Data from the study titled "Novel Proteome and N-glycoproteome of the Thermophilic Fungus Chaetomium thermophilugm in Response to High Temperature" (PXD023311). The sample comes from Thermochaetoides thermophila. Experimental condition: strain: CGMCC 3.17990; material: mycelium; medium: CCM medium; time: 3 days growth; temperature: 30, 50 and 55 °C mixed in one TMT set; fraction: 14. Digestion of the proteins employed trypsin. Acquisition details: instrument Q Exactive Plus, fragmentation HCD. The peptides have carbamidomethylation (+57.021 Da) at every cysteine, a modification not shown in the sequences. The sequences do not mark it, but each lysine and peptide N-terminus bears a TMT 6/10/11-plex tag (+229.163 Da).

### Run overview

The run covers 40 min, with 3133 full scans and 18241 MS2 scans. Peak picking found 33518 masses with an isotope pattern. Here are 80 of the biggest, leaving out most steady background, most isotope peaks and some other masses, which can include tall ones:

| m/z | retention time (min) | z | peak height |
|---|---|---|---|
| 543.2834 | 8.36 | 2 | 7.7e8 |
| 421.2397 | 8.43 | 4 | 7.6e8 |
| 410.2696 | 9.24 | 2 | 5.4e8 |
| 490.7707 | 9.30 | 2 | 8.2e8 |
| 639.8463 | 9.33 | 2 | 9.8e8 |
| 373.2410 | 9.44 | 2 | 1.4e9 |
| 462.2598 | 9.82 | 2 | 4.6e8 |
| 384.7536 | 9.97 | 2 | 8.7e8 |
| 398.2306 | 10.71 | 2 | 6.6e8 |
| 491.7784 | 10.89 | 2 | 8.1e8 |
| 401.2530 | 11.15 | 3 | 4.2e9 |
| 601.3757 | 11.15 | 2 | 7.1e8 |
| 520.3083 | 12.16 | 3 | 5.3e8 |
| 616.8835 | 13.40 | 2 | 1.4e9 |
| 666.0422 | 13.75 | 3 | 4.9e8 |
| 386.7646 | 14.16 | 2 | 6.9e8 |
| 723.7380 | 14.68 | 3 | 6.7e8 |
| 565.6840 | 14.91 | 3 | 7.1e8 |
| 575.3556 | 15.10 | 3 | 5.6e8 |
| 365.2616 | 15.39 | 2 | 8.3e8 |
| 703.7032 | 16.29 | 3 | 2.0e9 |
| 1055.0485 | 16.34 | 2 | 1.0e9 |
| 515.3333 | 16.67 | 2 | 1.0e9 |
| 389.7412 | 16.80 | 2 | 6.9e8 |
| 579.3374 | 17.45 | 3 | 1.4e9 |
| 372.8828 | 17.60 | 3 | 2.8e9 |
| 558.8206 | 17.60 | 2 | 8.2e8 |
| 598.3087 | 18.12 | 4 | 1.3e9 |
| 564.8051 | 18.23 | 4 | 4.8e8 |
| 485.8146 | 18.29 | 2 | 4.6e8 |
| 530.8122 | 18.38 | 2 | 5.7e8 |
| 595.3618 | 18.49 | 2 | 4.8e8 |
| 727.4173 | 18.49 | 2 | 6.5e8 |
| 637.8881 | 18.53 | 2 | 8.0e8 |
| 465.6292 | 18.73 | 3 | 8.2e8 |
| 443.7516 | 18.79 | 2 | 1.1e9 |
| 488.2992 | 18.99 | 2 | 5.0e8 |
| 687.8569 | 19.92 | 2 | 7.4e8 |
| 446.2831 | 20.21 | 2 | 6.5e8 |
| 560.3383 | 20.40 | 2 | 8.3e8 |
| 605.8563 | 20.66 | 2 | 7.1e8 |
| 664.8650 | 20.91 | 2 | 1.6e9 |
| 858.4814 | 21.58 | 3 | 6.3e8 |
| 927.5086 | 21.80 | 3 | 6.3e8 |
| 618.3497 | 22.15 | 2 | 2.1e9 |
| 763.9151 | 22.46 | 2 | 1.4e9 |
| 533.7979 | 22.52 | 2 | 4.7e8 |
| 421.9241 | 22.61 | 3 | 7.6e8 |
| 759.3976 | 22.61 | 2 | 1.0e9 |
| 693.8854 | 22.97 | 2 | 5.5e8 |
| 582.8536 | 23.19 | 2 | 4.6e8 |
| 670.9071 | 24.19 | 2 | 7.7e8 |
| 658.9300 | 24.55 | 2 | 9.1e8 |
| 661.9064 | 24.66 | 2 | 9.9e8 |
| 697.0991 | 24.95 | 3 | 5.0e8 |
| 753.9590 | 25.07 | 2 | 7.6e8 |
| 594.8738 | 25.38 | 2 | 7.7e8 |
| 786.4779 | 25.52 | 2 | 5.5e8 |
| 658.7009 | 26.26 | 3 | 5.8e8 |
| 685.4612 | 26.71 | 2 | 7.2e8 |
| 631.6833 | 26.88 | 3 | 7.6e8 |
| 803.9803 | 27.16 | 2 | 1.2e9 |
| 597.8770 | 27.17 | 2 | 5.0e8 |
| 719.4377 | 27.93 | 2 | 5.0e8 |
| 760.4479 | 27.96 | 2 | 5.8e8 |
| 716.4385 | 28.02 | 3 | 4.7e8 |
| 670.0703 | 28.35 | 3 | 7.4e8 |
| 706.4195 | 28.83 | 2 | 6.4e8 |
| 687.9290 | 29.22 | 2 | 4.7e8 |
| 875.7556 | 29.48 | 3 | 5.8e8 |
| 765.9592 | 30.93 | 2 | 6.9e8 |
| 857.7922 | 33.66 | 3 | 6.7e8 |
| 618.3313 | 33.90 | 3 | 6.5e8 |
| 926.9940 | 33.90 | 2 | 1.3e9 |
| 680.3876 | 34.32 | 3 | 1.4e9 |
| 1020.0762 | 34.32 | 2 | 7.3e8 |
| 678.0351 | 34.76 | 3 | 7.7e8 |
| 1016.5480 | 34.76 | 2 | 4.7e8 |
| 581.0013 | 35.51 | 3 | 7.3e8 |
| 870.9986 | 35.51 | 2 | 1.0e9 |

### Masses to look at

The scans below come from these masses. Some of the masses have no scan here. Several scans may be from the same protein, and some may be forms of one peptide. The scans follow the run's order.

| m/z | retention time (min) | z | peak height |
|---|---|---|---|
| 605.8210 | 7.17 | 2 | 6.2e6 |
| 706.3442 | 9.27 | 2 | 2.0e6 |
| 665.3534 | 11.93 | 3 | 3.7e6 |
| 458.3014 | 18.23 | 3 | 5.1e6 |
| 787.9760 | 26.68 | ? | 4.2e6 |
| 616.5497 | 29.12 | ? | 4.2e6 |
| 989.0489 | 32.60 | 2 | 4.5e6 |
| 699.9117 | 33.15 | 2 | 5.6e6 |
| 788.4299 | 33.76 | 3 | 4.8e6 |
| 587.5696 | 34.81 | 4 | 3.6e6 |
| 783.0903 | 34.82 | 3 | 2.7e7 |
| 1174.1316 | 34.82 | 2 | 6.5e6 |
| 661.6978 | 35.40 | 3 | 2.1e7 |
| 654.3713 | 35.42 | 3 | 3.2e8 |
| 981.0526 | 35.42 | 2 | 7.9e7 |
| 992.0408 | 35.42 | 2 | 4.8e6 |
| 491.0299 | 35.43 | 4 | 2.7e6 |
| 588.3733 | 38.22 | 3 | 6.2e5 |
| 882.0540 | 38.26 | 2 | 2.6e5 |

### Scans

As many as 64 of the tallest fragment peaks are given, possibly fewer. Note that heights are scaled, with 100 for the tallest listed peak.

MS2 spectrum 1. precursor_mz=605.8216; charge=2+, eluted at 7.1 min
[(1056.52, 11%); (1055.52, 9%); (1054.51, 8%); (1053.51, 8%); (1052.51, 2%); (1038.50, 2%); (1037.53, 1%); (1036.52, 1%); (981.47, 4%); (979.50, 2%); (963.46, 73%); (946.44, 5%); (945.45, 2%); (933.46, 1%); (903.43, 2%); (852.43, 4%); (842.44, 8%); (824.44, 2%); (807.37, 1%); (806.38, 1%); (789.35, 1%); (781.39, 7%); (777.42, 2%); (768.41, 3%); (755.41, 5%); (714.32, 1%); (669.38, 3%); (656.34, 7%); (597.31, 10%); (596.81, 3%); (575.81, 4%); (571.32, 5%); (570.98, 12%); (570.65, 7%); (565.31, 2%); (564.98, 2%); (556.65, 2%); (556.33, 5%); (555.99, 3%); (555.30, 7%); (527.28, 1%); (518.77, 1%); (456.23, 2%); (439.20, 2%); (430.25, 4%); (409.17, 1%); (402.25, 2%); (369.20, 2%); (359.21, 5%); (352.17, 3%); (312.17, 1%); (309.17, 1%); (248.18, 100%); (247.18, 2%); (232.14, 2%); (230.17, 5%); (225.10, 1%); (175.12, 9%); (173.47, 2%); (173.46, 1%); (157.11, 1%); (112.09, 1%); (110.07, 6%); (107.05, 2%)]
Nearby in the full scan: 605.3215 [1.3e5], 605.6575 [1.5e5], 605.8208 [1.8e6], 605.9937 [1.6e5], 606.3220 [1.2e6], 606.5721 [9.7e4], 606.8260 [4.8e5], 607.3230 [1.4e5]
Annotation: -
Suggested sequence: no reliable match

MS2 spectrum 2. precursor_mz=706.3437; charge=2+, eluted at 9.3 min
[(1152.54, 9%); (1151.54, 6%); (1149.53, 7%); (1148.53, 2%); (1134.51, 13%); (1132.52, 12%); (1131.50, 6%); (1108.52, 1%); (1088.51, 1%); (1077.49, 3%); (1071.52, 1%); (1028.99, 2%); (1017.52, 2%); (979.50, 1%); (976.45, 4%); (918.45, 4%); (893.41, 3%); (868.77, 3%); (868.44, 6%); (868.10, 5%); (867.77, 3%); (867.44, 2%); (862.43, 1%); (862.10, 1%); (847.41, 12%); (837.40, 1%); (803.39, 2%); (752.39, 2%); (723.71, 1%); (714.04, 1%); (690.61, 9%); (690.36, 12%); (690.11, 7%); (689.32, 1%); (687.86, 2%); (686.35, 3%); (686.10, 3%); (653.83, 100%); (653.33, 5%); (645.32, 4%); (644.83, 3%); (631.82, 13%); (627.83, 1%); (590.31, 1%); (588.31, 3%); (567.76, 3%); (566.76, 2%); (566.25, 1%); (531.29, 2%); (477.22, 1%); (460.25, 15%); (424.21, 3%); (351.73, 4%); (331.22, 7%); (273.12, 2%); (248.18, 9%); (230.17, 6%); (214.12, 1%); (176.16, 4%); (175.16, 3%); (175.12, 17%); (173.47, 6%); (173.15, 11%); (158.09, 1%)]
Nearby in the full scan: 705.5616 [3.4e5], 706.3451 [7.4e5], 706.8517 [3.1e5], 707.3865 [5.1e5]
Annotation: -
Suggested sequence: none found

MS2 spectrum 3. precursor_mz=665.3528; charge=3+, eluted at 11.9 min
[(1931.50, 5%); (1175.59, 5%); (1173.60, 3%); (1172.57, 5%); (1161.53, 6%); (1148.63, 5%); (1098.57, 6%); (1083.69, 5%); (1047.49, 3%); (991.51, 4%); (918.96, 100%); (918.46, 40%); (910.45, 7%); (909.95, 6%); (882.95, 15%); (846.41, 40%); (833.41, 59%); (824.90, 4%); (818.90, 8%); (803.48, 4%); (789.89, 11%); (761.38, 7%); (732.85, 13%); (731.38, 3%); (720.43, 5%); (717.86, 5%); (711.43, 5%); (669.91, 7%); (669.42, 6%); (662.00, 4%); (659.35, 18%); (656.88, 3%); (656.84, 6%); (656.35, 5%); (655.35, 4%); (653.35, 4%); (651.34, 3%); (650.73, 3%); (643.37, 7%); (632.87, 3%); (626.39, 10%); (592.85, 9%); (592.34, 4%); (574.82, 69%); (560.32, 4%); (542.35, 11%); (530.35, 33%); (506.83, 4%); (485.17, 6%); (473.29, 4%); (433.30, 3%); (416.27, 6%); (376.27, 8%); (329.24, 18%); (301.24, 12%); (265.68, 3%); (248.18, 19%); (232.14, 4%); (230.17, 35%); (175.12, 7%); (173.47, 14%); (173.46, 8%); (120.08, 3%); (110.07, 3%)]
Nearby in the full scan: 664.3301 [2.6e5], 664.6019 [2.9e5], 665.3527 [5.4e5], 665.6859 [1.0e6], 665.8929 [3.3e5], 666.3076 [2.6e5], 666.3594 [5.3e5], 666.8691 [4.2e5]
Annotation:
| m/z | ion |
|---|---|
| 574.82 | y10++ |
| 833.41 | y17++ |
| 846.41 | b8+ |
| 230.17 | whole tag |
| 530.35 | y3+ |
| 659.35 | precursor-H2O+++ |
| 329.24 | b1+ |
| 732.85 | b15++ |
| 301.24 | a1+ |
| 789.89 | y16++ |
| 376.27 | y1+ |
| 761.38 | y15++ |
| 669.42 | y4-NH3+ |
| 416.27 | b2+ |
| 1161.53 | b13+ |
| 717.86 | y14++ |
| 1148.63 | y10+ |
| 656.35 | b6-H2O+ |
| 560.32 | b4+ |
| 473.29 | b3+ |
| 824.90 | y17-NH3++ |
| 120.08 | immonium F |
| 265.68 | y3++ |
| 1047.49 | b11+ |
| 731.38 | b7+ |
| 433.30 | y2+ |
Suggested sequence: VSGSGGGDGGSGGFRPGK
How sure: confident
From: Type 1 phosphatases regulator (CTHT_0008740, G0S049, Chaetomium thermophilum)

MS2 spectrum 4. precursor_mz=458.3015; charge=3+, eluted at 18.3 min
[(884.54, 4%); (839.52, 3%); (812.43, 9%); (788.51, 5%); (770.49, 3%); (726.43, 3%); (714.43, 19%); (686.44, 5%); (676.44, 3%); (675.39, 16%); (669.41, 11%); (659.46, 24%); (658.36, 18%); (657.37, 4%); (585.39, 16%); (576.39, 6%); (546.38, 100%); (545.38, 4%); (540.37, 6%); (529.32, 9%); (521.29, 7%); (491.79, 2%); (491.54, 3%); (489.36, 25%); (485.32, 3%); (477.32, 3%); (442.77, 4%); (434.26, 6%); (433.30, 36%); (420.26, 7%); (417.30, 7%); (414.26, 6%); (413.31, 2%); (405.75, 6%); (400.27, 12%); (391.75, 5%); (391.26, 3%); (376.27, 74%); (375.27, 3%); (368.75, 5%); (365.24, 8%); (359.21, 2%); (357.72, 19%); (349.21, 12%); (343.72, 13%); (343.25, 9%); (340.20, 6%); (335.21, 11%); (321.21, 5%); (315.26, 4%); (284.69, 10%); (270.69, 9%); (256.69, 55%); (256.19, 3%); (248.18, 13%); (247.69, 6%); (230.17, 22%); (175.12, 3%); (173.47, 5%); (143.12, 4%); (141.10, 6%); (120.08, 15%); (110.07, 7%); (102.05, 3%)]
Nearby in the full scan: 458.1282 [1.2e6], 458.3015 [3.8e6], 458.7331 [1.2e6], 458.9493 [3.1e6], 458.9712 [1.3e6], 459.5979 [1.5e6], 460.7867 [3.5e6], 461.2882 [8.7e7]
Annotation:
| m/z | ion |
|---|---|
| 546.38 | y3+ |
| 376.27 | y1+ |
| 489.36 | y2+ |
| 659.46 | y4+ |
| 230.17 | whole tag |
| 357.72 | b4++ |
| 714.43 | b4+ |
| 349.21 | b4-NH3++ |
| 343.25 | b1+ |
| 414.26 | b5++ |
| 405.75 | b5-NH3++ |
| 434.26 | b6-NH3++ |
| 442.77 | b6++ |
| 315.26 | a1+ |
| 884.54 | b6+ |
Suggested sequence: LSQRLGLK
How sure: probable
From: Uncharacterized protein (CTHT_0003400, G0RZL7, Chaetomium thermophilum)

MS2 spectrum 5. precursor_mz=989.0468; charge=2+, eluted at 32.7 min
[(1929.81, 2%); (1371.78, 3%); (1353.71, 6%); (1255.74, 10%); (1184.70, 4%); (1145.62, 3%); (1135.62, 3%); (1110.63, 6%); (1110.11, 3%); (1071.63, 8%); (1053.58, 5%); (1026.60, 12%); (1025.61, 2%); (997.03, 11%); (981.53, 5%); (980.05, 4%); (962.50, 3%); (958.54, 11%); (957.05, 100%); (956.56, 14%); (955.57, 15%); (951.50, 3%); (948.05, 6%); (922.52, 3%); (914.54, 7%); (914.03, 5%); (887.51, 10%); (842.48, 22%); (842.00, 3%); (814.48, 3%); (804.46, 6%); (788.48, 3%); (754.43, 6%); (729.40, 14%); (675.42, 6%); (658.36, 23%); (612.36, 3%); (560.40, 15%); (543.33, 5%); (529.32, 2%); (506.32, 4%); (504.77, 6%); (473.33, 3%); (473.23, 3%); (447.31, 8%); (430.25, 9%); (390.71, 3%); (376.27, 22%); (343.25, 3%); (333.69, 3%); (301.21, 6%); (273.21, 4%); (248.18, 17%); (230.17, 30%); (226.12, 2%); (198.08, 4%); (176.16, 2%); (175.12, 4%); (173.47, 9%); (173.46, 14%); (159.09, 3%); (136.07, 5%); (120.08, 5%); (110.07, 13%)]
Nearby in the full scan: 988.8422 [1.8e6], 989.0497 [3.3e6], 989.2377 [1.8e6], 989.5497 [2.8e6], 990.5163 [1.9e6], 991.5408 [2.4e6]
Annotation:
| m/z | ion |
|---|---|
| 957.05 | precursor-CH4SO++ |
| 230.17 | whole tag |
| 658.36 | b4+ |
| 376.27 | y1+ |
| 842.48 | b6+ |
| 560.40 | y3+ |
| 955.57 | b7+ |
| 729.40 | b5+ |
| 1026.60 | b8+ |
| 958.54 | y7-CH4SO+ |
| 1255.74 | y10-CH4SO+ |
| 887.51 | y6-CH4SO+ |
| 430.25 | b2+ |
| 1071.63 | y8-CH4SO+ |
| 447.31 | y2+ |
| 675.42 | y4+ |
| 301.21 | b1+ |
| 1353.71 | b11-CH4SO+ |
| 804.46 | y5+ |
| 543.33 | b3+ |
| 1184.70 | y9-CH4SO+ |
| 273.21 | a1+ |
| 980.05 | precursor-H2O++ |
| 1135.62 | y8+ |
| 814.48 | a6+ |
| 951.50 | y6+ |
Suggested sequence: AELDALLAM(ox)EDLAK
How sure: confident
From: Small COPII coat GTPase SAR1 (CTHT_0024190, G0S5B2, Chaetomium thermophilum)

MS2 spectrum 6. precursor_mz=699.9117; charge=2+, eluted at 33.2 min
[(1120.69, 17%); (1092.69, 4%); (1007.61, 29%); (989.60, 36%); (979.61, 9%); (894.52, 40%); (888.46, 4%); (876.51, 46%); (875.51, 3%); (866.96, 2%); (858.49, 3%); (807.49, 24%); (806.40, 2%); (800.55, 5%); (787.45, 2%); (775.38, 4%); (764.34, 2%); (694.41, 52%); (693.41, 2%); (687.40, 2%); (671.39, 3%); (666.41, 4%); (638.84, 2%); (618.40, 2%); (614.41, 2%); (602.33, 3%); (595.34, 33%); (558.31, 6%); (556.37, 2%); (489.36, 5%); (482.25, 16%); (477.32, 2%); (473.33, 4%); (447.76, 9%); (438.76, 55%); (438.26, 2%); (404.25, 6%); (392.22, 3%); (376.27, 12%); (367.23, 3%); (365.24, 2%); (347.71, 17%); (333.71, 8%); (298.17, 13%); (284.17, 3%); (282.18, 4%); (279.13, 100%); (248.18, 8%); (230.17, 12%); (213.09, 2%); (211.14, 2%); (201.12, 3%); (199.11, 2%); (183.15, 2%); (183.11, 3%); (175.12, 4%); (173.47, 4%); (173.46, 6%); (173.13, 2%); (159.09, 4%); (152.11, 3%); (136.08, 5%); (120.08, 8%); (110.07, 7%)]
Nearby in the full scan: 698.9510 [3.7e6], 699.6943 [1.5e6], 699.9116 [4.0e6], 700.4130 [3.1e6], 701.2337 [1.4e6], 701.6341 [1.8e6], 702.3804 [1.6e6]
Annotation:
| m/z | ion |
|---|---|
| 279.13 | y2+ |
| 438.76 | b6-H2O++ |
| 694.41 | b4+ |
| 876.51 | b6-H2O+ |
| 894.52 | b6+ |
| 989.60 | b7-H2O+ |
| 595.34 | b3+ |
| 1007.61 | b7+ |
| 807.49 | b5+ |
| 1120.69 | b8+ |
| 482.25 | b2+ |
| 230.17 | whole tag |
| 979.61 | a7+ |
| 447.76 | b6++ |
| 110.07 | immonium H |
| 404.25 | b5++ |
| 136.08 | immonium Y |
| 1092.69 | a8+ |
| 666.41 | a4+ |
| 367.23 | b1+ |
| 183.11 | internal IS-H2O |
| 201.12 | internal IS |
| 392.22 | y3+ |
| 687.40 | y6-H2O+ |
| 183.15 | internal IP-CO |
| 173.13 | internal IS-CO |
| 211.14 | internal IP |
Suggested sequence: HDLVISLIPY
How sure: confident
From: Saccharopine dehydrogenase [NADP(+), L-glutamate-forming] (CTHT_0065790, G0SGC1, Chaetomium thermophilum)

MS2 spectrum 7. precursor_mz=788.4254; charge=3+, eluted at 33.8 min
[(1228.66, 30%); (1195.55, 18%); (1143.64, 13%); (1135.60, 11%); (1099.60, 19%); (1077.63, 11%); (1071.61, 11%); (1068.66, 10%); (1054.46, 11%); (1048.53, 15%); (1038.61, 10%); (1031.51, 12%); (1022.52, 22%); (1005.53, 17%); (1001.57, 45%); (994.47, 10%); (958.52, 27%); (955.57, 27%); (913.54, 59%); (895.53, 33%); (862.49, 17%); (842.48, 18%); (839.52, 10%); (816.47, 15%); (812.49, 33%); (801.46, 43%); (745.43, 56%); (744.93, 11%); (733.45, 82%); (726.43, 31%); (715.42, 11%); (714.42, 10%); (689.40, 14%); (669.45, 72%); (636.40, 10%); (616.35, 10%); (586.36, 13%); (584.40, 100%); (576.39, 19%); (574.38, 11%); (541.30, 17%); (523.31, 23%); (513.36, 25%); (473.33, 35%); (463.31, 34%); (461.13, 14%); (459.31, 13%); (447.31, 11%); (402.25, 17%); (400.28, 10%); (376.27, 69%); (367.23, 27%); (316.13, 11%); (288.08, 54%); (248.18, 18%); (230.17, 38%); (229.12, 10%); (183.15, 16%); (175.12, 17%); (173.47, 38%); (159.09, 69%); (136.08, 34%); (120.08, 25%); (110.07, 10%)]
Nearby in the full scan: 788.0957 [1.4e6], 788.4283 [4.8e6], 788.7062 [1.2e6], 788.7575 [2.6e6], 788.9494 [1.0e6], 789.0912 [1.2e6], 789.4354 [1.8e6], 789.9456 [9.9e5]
Annotation:
| m/z | ion |
|---|---|
| 584.40 | b4+ |
| 733.45 | y4+ |
| 669.45 | y4-CH4SO+ |
| 159.09 | immonium W |
| 376.27 | y1+ |
| 913.54 | b7+ |
| 230.17 | whole tag |
| 812.49 | b6+ |
| 895.53 | b7-H2O+ |
| 1228.66 | b9+ |
| 367.23 | y4++ |
| 958.52 | y6-CH4SO+ |
| 513.36 | b3+ |
| 523.31 | y2+ |
| 1022.52 | y6+ |
| 862.49 | y5+ |
| 459.31 | y2-CH4SO+ |
| 1135.60 | y7+ |
| 636.40 | y3+ |
| 400.28 | b2+ |
Suggested sequence: GILAPMTWEICEPLM(ox)K
How sure: confident
From: Saccharopine dehydrogenase [NADP(+), L-glutamate-forming] (CTHT_0065790, G0SGC1, Chaetomium thermophilum)

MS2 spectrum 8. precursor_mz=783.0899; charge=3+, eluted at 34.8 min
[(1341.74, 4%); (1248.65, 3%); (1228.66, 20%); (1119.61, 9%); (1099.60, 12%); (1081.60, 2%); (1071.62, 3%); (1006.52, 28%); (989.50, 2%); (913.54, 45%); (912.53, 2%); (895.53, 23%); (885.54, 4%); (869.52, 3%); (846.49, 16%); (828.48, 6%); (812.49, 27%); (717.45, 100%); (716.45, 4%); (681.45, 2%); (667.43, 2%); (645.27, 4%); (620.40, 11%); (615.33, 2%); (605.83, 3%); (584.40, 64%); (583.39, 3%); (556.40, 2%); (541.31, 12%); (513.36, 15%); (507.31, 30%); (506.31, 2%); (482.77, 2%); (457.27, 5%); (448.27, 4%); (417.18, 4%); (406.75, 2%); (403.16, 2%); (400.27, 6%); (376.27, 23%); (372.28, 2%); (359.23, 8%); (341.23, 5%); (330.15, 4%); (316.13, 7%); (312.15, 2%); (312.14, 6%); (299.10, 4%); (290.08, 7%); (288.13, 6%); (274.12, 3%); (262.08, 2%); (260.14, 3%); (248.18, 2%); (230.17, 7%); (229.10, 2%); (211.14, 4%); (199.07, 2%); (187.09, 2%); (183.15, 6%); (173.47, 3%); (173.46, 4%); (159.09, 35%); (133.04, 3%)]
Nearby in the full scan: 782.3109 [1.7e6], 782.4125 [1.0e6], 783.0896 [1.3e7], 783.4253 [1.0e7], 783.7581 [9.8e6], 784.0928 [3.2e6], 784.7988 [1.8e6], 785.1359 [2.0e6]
Relative to scan 7, this peptide measures about 16.01 Da lighter. Shared peaks include that scan's b2+, b3+, b4+, b6+, b7+, b9+ and y1+. Moved by the same mass, divided by the ion's charge: that scan's y2+ to 507.31, y3+ to 620.40, y4+ to 717.45, y4++ to 359.23, y5+ to 846.49.
Annotation:
| m/z | ion |
|---|---|
| 717.45 | y4+ |
| 584.40 | b4+ |
| 913.54 | b7+ |
| 159.09 | immonium W |
| 507.31 | y2+ |
| 1006.52 | y6+ |
| 812.49 | b6+ |
| 376.27 | y1+ |
| 895.53 | b7-H2O+ |
| 1228.66 | b9+ |
| 846.49 | y5+ |
| 513.36 | b3+ |
| 1099.60 | b8+ |
| 620.40 | y3+ |
| 1119.61 | y7+ |
| 359.23 | y4++ |
| 316.13 | internal WE |
| 230.17 | whole tag |
| 290.08 | internal CE |
| 183.15 | internal PL-CO |
| 312.14 | internal PMT-H2O |
| 400.27 | b2+ |
| 828.48 | y5-H2O+ |
| 288.13 | internal TW |
| 645.27 | internal PMTWE |
| 211.14 | internal PL |
| 1341.74 | b10+ |
| 417.18 | internal TWE |
| 885.54 | a7+ |
| 330.15 | internal PMT |
| 133.04 | immonium C(cam) |
| 260.14 | internal TW-CO |
| 1248.65 | y8+ |
| 274.12 | internal IC |
| 1071.62 | a8+ |
| 556.40 | a4+ |
| 262.08 | internal CE-CO |
| 372.28 | a2+ |
| 1081.60 | b8-H2O+ |
| 403.16 | internal EIC |
| 989.50 | y6-NH3+ |
| 681.45 | b5+ |
| 229.10 | internal PM |
Suggested sequence: GILAPMTWEICEPLMK
How sure: confident
From: Saccharopine dehydrogenase [NADP(+), L-glutamate-forming] (CTHT_0065790, G0SGC1, Chaetomium thermophilum)

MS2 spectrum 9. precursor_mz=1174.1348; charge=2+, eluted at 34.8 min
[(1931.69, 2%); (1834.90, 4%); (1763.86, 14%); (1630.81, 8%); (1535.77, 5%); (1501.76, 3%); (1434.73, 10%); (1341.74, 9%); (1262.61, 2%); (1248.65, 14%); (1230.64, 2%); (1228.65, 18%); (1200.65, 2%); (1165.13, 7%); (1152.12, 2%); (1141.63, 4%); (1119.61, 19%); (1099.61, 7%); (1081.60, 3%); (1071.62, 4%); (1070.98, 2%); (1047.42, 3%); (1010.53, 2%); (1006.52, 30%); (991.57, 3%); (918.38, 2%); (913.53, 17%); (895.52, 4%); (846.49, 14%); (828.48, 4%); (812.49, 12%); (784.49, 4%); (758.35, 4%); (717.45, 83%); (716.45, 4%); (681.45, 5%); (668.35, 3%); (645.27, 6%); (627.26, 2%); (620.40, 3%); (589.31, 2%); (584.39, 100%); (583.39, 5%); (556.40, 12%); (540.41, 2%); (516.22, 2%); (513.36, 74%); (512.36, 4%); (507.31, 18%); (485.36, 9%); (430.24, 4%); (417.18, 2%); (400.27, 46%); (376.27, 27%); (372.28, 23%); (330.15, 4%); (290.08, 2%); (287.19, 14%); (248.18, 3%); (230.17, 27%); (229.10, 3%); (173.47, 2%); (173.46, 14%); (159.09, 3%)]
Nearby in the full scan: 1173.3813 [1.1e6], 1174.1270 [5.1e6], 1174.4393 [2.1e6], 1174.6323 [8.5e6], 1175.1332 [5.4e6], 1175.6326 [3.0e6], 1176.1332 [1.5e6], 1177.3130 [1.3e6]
Same neutral mass as scan 8, at another charge and at about the same time. The peaks in common include scan 8's y1+, y2+, y3+, y4+, y5+, y6+, y7+ and y8+.
Annotation:
| m/z | ion |
|---|---|
| 584.39 | b4+ |
| 717.45 | y4+ |
| 513.36 | b3+ |
| 400.27 | b2+ |
| 1006.52 | y6+ |
| 230.17 | whole tag |
| 376.27 | y1+ |
| 372.28 | a2+ |
| 1119.61 | y7+ |
| 1228.65 | b9+ |
| 507.31 | y2+ |
| 913.53 | b7+ |
| 846.49 | y5+ |
| 1248.65 | y8+ |
| 287.19 | b1+ |
| 1763.86 | y12+ |
| 556.40 | a4+ |
| 812.49 | b6+ |
| 1434.73 | y9+ |
| 485.36 | a3+ |
| 1341.74 | b10+ |
| 1630.81 | b12+ |
| 1099.61 | b8+ |
| 1165.13 | precursor-H2O++ |
| 645.27 | internal PMTWE |
| 681.45 | b5+ |
| 1535.77 | y10+ |
| 784.49 | a6+ |
| 330.15 | internal PMT |
| 895.52 | b7-H2O+ |
| 828.48 | y5-H2O+ |
| 1834.90 | y13+ |
| 758.35 | internal PMTWEI |
| 1071.62 | a8+ |
| 1501.76 | b11+ |
| 1081.60 | b8-H2O+ |
| 620.40 | y3+ |
| 159.09 | immonium W |
| 229.10 | internal PM |
| 1230.64 | y8-H2O+ |
| 417.18 | internal TWE |
| 1200.65 | a9+ |
| 516.22 | internal PMTW |
| 290.08 | internal CE |
Suggested sequence: GILAPMTWEICEPLMK
How sure: confident
From: Saccharopine dehydrogenase [NADP(+), L-glutamate-forming] (CTHT_0065790, G0SGC1, Chaetomium thermophilum)

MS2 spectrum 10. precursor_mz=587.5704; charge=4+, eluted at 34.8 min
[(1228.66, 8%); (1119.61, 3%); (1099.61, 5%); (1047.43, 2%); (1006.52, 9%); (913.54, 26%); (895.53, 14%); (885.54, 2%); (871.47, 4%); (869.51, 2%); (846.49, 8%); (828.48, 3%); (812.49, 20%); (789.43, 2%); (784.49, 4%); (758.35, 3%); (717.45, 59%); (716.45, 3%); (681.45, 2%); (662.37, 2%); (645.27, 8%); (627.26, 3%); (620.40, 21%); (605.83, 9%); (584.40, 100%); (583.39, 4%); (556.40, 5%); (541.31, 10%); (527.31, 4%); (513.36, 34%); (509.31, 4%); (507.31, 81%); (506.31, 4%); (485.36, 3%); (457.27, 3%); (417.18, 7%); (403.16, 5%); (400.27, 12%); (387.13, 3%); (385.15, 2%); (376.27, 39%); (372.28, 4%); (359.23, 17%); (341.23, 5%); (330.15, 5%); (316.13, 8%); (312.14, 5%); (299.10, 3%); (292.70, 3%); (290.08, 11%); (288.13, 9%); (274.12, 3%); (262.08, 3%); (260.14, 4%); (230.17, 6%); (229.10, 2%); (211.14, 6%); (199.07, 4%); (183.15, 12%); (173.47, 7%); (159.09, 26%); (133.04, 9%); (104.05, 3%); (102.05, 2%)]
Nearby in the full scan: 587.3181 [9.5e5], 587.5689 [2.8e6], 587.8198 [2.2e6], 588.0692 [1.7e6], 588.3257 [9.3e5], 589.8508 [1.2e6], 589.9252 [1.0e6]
The same neutral mass as scan 9, in a different charge state and at about the same time. The peaks in common include scan 9's b9+, y1+, y2+, y3+, y4+, y5+, y6+ and y7+.
Annotation:
| m/z | ion |
|---|---|
| 584.40 | b4+ |
| 507.31 | y2+ |
| 717.45 | y4+ |
| 376.27 | y1+ |
| 513.36 | b3+ |
| 913.54 | b7+ |
| 159.09 | immonium W |
| 620.40 | y3+ |
| 812.49 | b6+ |
| 359.23 | y4++ |
| 895.53 | b7-H2O+ |
| 183.15 | internal PL-CO |
| 400.27 | b2+ |
| 290.08 | internal CE |
| 133.04 | immonium C(cam) |
| 1006.52 | y6+ |
| 288.13 | internal TW |
| 316.13 | internal WE |
| 1228.66 | b9+ |
| 645.27 | internal PMTWE |
| 846.49 | y5+ |
| 417.18 | internal TWE |
| 211.14 | internal PL |
| 230.17 | whole tag |
| 330.15 | internal PMT |
| 1099.61 | b8+ |
| 312.14 | internal PMT-H2O |
| 556.40 | a4+ |
| 403.16 | internal EIC |
| 260.14 | internal TW-CO |
| 372.28 | a2+ |
| 784.49 | a6+ |
| 758.35 | internal PMTWEI |
| 274.12 | internal IC |
| 1119.61 | y7+ |
| 387.13 | internal CEP |
| 485.36 | a3+ |
| 262.08 | internal CE-CO |
| 104.05 | immonium M |
| 828.48 | y5-H2O+ |
| 102.05 | immonium E |
| 385.15 | internal EIC-H2O |
| 229.10 | internal PM |
| 681.45 | b5+ |
| 885.54 | a7+ |
Suggested sequence: GILAPMTWEICEPLMK
How sure: confident
From: Saccharopine dehydrogenase [NADP(+), L-glutamate-forming] (CTHT_0065790, G0SGC1, Chaetomium thermophilum)

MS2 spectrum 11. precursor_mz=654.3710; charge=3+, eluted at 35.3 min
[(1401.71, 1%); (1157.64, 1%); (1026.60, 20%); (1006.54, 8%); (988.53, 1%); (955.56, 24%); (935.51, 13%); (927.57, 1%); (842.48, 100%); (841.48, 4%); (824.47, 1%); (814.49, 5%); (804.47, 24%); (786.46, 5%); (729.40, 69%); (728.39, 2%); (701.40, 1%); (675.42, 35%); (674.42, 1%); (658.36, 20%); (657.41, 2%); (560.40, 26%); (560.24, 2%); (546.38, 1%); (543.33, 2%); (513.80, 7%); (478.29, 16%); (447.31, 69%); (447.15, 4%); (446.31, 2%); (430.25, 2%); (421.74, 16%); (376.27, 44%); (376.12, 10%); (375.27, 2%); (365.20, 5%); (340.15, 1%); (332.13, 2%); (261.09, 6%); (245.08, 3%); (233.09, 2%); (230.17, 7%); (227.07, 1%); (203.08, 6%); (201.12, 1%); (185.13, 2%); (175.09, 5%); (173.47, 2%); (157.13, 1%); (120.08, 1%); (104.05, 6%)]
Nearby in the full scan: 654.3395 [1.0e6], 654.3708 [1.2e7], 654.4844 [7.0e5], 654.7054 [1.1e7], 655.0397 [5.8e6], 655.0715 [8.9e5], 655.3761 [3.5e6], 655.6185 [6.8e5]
Compared with scan 5, the neutral mass is about 15.99 Da lighter. The peaks in common include that scan's b6+, b7+, b8+, y1+, y2+, y3+, y4+ and y5+. Moved by the same mass: that scan's y6+ to 935.51.
Annotation:
| m/z | ion |
|---|---|
| 842.48 | b6+ |
| 447.31 | y2+ |
| 729.40 | b5+ |
| 376.27 | y1+ |
| 675.42 | y4+ |
| 560.40 | y3+ |
| 804.47 | y5+ |
| 955.56 | b7+ |
| 1026.60 | b8+ |
| 658.36 | b4+ |
| 935.51 | y6+ |
| 376.12 | internal MED |
| 1006.54 | y7+ |
| 230.17 | whole tag |
| 104.05 | immonium M |
| 203.08 | internal AM |
| 261.09 | internal ME |
| 175.09 | internal AM-CO |
| 786.46 | y5-H2O+ |
| 814.49 | a6+ |
| 447.15 | internal AMED |
| 245.08 | internal ED |
| 543.33 | b3+ |
| 430.25 | b2+ |
| 233.09 | internal ME-CO |
| 332.13 | internal AME |
| 185.13 | internal AL |
| 657.41 | y4-H2O+ |
| 701.40 | a5+ |
| 824.47 | b6-H2O+ |
| 927.57 | a7+ |
| 1401.71 | b11+ |
| 988.53 | y7-H2O+ |
| 227.07 | internal ED-H2O |
| 1157.64 | b9+ |
| 157.13 | internal AL-CO |
Suggested sequence: AELDALLAMEDLAK
How sure: confident
From: Small COPII coat GTPase SAR1 (CTHT_0024190, G0S5B2, Chaetomium thermophilum)

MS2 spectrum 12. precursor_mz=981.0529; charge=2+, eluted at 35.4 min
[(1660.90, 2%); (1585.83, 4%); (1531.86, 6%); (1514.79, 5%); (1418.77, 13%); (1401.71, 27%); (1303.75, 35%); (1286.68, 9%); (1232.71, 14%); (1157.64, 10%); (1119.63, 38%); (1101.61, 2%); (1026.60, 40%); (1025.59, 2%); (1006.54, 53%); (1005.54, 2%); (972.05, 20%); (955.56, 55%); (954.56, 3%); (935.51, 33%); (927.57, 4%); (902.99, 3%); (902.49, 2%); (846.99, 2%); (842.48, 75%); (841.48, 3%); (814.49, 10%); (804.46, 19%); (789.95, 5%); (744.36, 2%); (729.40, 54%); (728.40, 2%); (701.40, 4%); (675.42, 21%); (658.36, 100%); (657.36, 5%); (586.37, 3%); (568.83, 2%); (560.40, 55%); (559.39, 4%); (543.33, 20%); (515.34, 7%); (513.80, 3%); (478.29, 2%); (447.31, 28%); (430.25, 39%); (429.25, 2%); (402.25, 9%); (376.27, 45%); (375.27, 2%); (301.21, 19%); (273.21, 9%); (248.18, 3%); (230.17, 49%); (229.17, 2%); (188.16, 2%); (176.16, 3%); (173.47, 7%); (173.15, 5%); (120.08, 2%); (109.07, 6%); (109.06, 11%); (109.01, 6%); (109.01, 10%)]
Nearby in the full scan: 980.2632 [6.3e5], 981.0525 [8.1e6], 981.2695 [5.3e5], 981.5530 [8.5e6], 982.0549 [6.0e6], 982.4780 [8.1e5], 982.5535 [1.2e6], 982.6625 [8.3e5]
Same neutral mass as scan 11, in a different charge state and at about the same time. Shared peaks include scan 11's b11+, y1+, y2+, y3+, y4+, y5+, y6+ and y7+.
Annotation:
| m/z | ion |
|---|---|
| 658.36 | b4+ |
| 842.48 | b6+ |
| 560.40 | y3+ |
| 955.56 | b7+ |
| 729.40 | b5+ |
| 1006.54 | y7+ |
| 230.17 | whole tag |
| 376.27 | y1+ |
| 1026.60 | b8+ |
| 430.25 | b2+ |
| 1119.63 | y8+ |
| 1303.75 | y10+ |
| 935.51 | y6+ |
| 447.31 | y2+ |
| 1401.71 | b11+ |
| 675.42 | y4+ |
| 543.33 | b3+ |
| 972.05 | precursor-H2O++ |
| 301.21 | b1+ |
| 804.46 | y5+ |
| 1232.71 | y9+ |
| 1418.77 | y11+ |
| 814.49 | a6+ |
| 1157.64 | b9+ |
| 273.21 | a1+ |
| 1286.68 | b10+ |
| 402.25 | a2+ |
| 515.34 | a3+ |
| 1531.86 | y12+ |
| 1514.79 | b12+ |
| 927.57 | a7+ |
| 701.40 | a5+ |
| 1585.83 | b13+ |
| 1101.61 | y8-H2O+ |
| 1660.90 | y13+ |
Suggested sequence: AELDALLAMEDLAK
How sure: confident
From: Small COPII coat GTPase SAR1 (CTHT_0024190, G0S5B2, Chaetomium thermophilum)

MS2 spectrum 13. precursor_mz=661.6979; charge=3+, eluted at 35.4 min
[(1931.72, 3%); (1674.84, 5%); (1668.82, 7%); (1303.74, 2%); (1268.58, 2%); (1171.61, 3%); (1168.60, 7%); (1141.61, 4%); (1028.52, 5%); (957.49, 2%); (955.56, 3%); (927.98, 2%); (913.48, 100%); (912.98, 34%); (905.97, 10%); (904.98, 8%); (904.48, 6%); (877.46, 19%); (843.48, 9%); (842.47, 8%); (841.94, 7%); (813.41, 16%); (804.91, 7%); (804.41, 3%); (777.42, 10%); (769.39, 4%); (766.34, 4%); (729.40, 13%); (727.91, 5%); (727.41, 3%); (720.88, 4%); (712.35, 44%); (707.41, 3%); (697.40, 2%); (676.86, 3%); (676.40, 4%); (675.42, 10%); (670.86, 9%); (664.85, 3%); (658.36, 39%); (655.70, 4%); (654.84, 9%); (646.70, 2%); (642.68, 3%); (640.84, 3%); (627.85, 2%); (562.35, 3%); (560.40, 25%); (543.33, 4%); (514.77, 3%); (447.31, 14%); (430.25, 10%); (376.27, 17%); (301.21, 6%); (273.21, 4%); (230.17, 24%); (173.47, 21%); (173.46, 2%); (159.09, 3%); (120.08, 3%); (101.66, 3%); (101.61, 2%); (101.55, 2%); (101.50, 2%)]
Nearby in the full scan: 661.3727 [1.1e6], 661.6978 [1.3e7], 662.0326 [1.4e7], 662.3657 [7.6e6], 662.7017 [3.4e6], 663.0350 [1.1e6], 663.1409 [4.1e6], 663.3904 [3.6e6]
Against scan 12, the neutral mass is about 21.98 Da heavier. Recurring here: scan 12's b4+, b5+, b6+, b7+, y1+, y2+, y3+ and y4+. Shifted by that mass: scan 12's y6+ to 957.49, y7+ to 1028.52, y8+ to 1141.61.
Annotation:
| m/z | ion |
|---|---|
| 658.36 | b4+ |
| 560.40 | y3+ |
| 230.17 | whole tag |
| 376.27 | y1+ |
| 447.31 | y2+ |
| 729.40 | b5+ |
| 430.25 | b2+ |
| 675.42 | y4+ |
| 777.42 | y12++ |
| 842.47 | b6+ |
| 841.94 | y13++ |
| 301.21 | b1+ |
| 1028.52 | y7+ |
| 655.70 | precursor-H2O+++ |
| 1141.61 | y8+ |
| 273.21 | a1+ |
| 720.88 | y11++ |
| 543.33 | b3+ |
| 955.56 | b7+ |
| 514.77 | y7++ |
| 957.49 | y6+ |
| 627.85 | y9++ |
Suggested sequence: AELDALLAMEDLAK with a sodium ion in place of a proton (+21.982 Da) (unlocalised)
How sure: probable
From: Small COPII coat GTPase SAR1 (CTHT_0024190, G0S5B2, Chaetomium thermophilum)

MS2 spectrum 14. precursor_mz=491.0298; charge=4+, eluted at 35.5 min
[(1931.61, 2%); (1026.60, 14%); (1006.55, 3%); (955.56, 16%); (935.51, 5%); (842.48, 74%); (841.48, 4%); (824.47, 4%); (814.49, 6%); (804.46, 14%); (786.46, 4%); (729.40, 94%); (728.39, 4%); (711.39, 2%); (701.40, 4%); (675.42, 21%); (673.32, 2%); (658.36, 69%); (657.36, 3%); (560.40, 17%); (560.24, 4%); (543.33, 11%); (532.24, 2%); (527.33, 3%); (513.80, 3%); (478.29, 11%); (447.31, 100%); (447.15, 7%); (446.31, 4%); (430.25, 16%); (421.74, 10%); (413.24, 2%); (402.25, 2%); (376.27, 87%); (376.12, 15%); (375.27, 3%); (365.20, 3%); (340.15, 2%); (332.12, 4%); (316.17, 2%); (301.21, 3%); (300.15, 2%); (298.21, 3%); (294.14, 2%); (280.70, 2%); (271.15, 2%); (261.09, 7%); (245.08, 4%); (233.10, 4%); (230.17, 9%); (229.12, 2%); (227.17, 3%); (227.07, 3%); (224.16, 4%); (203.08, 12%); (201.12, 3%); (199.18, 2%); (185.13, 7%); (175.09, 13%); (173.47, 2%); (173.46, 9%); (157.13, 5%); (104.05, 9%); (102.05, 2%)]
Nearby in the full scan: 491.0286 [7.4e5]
Same neutral mass as scan 11, in a different charge state and at about the same time. Shared peaks include scan 11's b8+, y1+, y2+, y3+, y4+, y5+, y6+ and y7+.
Annotation:
| m/z | ion |
|---|---|
| 447.31 | y2+ |
| 729.40 | b5+ |
| 376.27 | y1+ |
| 842.48 | b6+ |
| 658.36 | b4+ |
| 675.42 | y4+ |
| 560.40 | y3+ |
| 955.56 | b7+ |
| 430.25 | b2+ |
| 376.12 | internal MED |
| 1026.60 | b8+ |
| 804.46 | y5+ |
| 175.09 | internal AM-CO |
| 203.08 | internal AM |
| 543.33 | b3+ |
| 104.05 | immonium M |
| 230.17 | whole tag |
| 185.13 | internal AL |
| 261.09 | internal ME |
| 447.15 | internal AMED |
| 814.49 | a6+ |
| 935.51 | y6+ |
| 157.13 | internal AL-CO |
| 224.16 | y2++ |
| 245.08 | internal ED |
| 332.12 | internal AME |
| 786.46 | y5-H2O+ |
| 824.47 | b6-H2O+ |
| 701.40 | a5+ |
| 233.10 | internal ME-CO |
| 201.12 | internal LD-CO |
| 298.21 | internal ALL |
| 227.17 | internal LL |
| 1006.55 | y7+ |
| 301.21 | b1+ |
| 227.07 | internal ED-H2O |
| 102.05 | immonium E |
| 229.12 | internal LD |
| 402.25 | a2+ |
| 199.18 | internal LL-CO |
| 300.15 | internal LDA |
| 711.39 | b5-H2O+ |
| 413.24 | internal LDAL |
| 280.70 | y3++ |
| 316.17 | internal LAM |
Suggested sequence: AELDALLAMEDLAK
How sure: confident
From: Small COPII coat GTPase SAR1 (CTHT_0024190, G0S5B2, Chaetomium thermophilum)

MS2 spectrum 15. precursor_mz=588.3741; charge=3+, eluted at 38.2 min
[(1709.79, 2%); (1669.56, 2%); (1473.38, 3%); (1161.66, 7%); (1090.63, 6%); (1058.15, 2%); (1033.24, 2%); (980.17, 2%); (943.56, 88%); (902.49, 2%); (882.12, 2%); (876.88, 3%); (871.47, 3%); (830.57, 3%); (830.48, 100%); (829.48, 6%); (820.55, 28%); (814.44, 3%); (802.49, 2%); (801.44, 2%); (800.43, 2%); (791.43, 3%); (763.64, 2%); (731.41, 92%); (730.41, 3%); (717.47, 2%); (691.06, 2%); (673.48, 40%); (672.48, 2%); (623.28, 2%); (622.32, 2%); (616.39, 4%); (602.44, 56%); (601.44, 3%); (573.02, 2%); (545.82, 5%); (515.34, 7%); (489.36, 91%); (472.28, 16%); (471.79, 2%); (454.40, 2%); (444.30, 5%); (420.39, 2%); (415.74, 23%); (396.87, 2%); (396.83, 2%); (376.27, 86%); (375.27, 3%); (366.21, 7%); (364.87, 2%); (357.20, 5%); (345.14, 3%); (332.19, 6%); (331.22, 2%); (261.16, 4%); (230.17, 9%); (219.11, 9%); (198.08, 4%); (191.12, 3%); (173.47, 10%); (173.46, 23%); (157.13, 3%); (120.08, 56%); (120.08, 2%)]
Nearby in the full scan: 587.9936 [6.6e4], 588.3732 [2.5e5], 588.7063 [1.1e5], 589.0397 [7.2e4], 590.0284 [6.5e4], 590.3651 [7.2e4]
Annotation:
| m/z | ion |
|---|---|
| 830.48 | b6+ |
| 731.41 | b5+ |
| 489.36 | y2+ |
| 943.56 | b7+ |
| 376.27 | y1+ |
| 602.44 | y3+ |
| 120.08 | immonium F |
| 673.48 | y4+ |
| 820.55 | y5+ |
| 230.17 | whole tag |
| 219.11 | internal FA |
| 515.34 | b3+ |
| 1161.66 | b9+ |
| 1090.63 | b8+ |
| 332.19 | internal LFA |
| 444.30 | b2+ |
| 616.39 | b4+ |
| 261.16 | internal LF |
| 191.12 | internal FA-CO |
| 331.22 | b1+ |
| 802.49 | a6+ |
Suggested sequence: TIATDVLFALLK
How sure: confident
From: RNA helicase (CTHT_0035640, G0S700, Chaetomium thermophilum)

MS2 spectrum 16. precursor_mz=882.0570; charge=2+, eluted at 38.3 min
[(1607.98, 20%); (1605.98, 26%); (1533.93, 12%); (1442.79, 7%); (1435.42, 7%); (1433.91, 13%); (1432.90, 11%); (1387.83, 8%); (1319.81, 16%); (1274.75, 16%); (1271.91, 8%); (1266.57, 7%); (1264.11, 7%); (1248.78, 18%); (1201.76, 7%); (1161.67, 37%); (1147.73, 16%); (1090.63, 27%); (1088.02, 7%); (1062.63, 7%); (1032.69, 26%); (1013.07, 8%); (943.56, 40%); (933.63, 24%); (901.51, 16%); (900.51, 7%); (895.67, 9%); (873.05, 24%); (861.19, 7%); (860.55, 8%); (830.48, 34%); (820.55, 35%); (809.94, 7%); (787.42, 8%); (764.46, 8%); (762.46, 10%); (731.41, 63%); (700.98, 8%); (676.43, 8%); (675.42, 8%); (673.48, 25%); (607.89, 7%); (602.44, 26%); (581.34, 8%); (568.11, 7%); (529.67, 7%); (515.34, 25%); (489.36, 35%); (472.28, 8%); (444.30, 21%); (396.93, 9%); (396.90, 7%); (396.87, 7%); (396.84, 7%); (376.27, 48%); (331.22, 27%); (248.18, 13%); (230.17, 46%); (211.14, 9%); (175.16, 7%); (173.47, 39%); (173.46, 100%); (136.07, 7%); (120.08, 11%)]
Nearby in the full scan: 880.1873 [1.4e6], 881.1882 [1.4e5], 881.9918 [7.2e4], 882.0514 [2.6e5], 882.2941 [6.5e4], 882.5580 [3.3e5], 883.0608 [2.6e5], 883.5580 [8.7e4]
Same neutral mass as scan 15, in a different charge state and at about the same time. Recurring here: that scan's b7+, b8+, b9+, y1+, y2+, y3+, y4+ and y5+.
Annotation:
| m/z | ion |
|---|---|
| 731.41 | b5+ |
| 376.27 | y1+ |
| 230.17 | whole tag |
| 943.56 | b7+ |
| 1161.67 | b9+ |
| 489.36 | y2+ |
| 820.55 | y5+ |
| 830.48 | b6+ |
| 331.22 | b1+ |
| 1090.63 | b8+ |
| 1032.69 | y7+ |
| 602.44 | y3+ |
| 515.34 | b3+ |
| 673.48 | y4+ |
| 933.63 | y6+ |
| 873.05 | precursor-H2O++ |
| 444.30 | b2+ |
| 1248.78 | y9+ |
| 1147.73 | y8+ |
| 1274.75 | b10+ |
| 1319.81 | y10+ |
| 1433.91 | y11+ isotope |
| 120.08 | immonium F |
| 1432.90 | y11+ |
| 1387.83 | b11+ |
| 1062.63 | a8+ |
Suggested sequence: TIATDVLFALLK
How sure: confident
From: RNA helicase (CTHT_0035640, G0S700, Chaetomium thermophilum)

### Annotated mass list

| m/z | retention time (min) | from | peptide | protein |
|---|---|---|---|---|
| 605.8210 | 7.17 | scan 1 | unlabelled | - |
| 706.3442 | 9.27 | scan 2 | unlabelled | - |
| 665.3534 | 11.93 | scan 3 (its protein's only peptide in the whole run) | VSGSGGGDGGSGGFRPGK | Type 1 phosphatases regulator (G0S049) (rests on one peptide) |
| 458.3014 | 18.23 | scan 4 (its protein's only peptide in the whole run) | LSQRLGLK | Uncharacterized protein (G0RZL7) (rests on one peptide) |
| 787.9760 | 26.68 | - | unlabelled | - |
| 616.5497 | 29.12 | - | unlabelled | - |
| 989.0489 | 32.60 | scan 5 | AELDALLAM(ox)EDLAK | Small COPII coat GTPase SAR1 (G0S5B2) |
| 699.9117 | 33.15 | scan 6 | HDLVISLIPY | Saccharopine dehydrogenase [NADP(+), L-glutamate-forming] (G0SGC1) |
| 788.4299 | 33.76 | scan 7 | GILAPMTWEICEPLM(ox)K | Saccharopine dehydrogenase [NADP(+), L-glutamate-forming] (G0SGC1) |
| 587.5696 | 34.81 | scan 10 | GILAPMTWEICEPLMK | Saccharopine dehydrogenase [NADP(+), L-glutamate-forming] (G0SGC1) |
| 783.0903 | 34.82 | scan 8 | GILAPMTWEICEPLMK | Saccharopine dehydrogenase [NADP(+), L-glutamate-forming] (G0SGC1) |
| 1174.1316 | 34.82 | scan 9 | GILAPMTWEICEPLMK | Saccharopine dehydrogenase [NADP(+), L-glutamate-forming] (G0SGC1) |
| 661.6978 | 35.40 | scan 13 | AELDALLAMEDLAK and a sodium ion in place of a proton (+21.982 Da), position not fixed by the fragments | Small COPII coat GTPase SAR1 (G0S5B2) |
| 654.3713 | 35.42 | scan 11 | AELDALLAMEDLAK | Small COPII coat GTPase SAR1 (G0S5B2) |
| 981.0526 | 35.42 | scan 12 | AELDALLAMEDLAK | Small COPII coat GTPase SAR1 (G0S5B2) |
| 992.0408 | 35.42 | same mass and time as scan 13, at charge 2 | AELDALLAMEDLAK plus a sodium ion in place of a proton (+21.982 Da), site not determined | Small COPII coat GTPase SAR1 (G0S5B2) |
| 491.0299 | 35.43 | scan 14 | AELDALLAMEDLAK | Small COPII coat GTPase SAR1 (G0S5B2) |
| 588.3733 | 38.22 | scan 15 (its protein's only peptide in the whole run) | TIATDVLFALLK | RNA helicase (G0S700) (rests on one peptide) |
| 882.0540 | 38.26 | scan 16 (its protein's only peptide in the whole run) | TIATDVLFALLK | RNA helicase (G0S700) (rests on one peptide) |

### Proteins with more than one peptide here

- Scans 6, 7, 8, 9 and 10: 2 peptides of Saccharopine dehydrogenase [NADP(+), L-glutamate-forming] (CTHT_0065790, G0SGC1, Chaetomium thermophilum). These scans cover residues 72-81 and 419-434 of its 450 residues.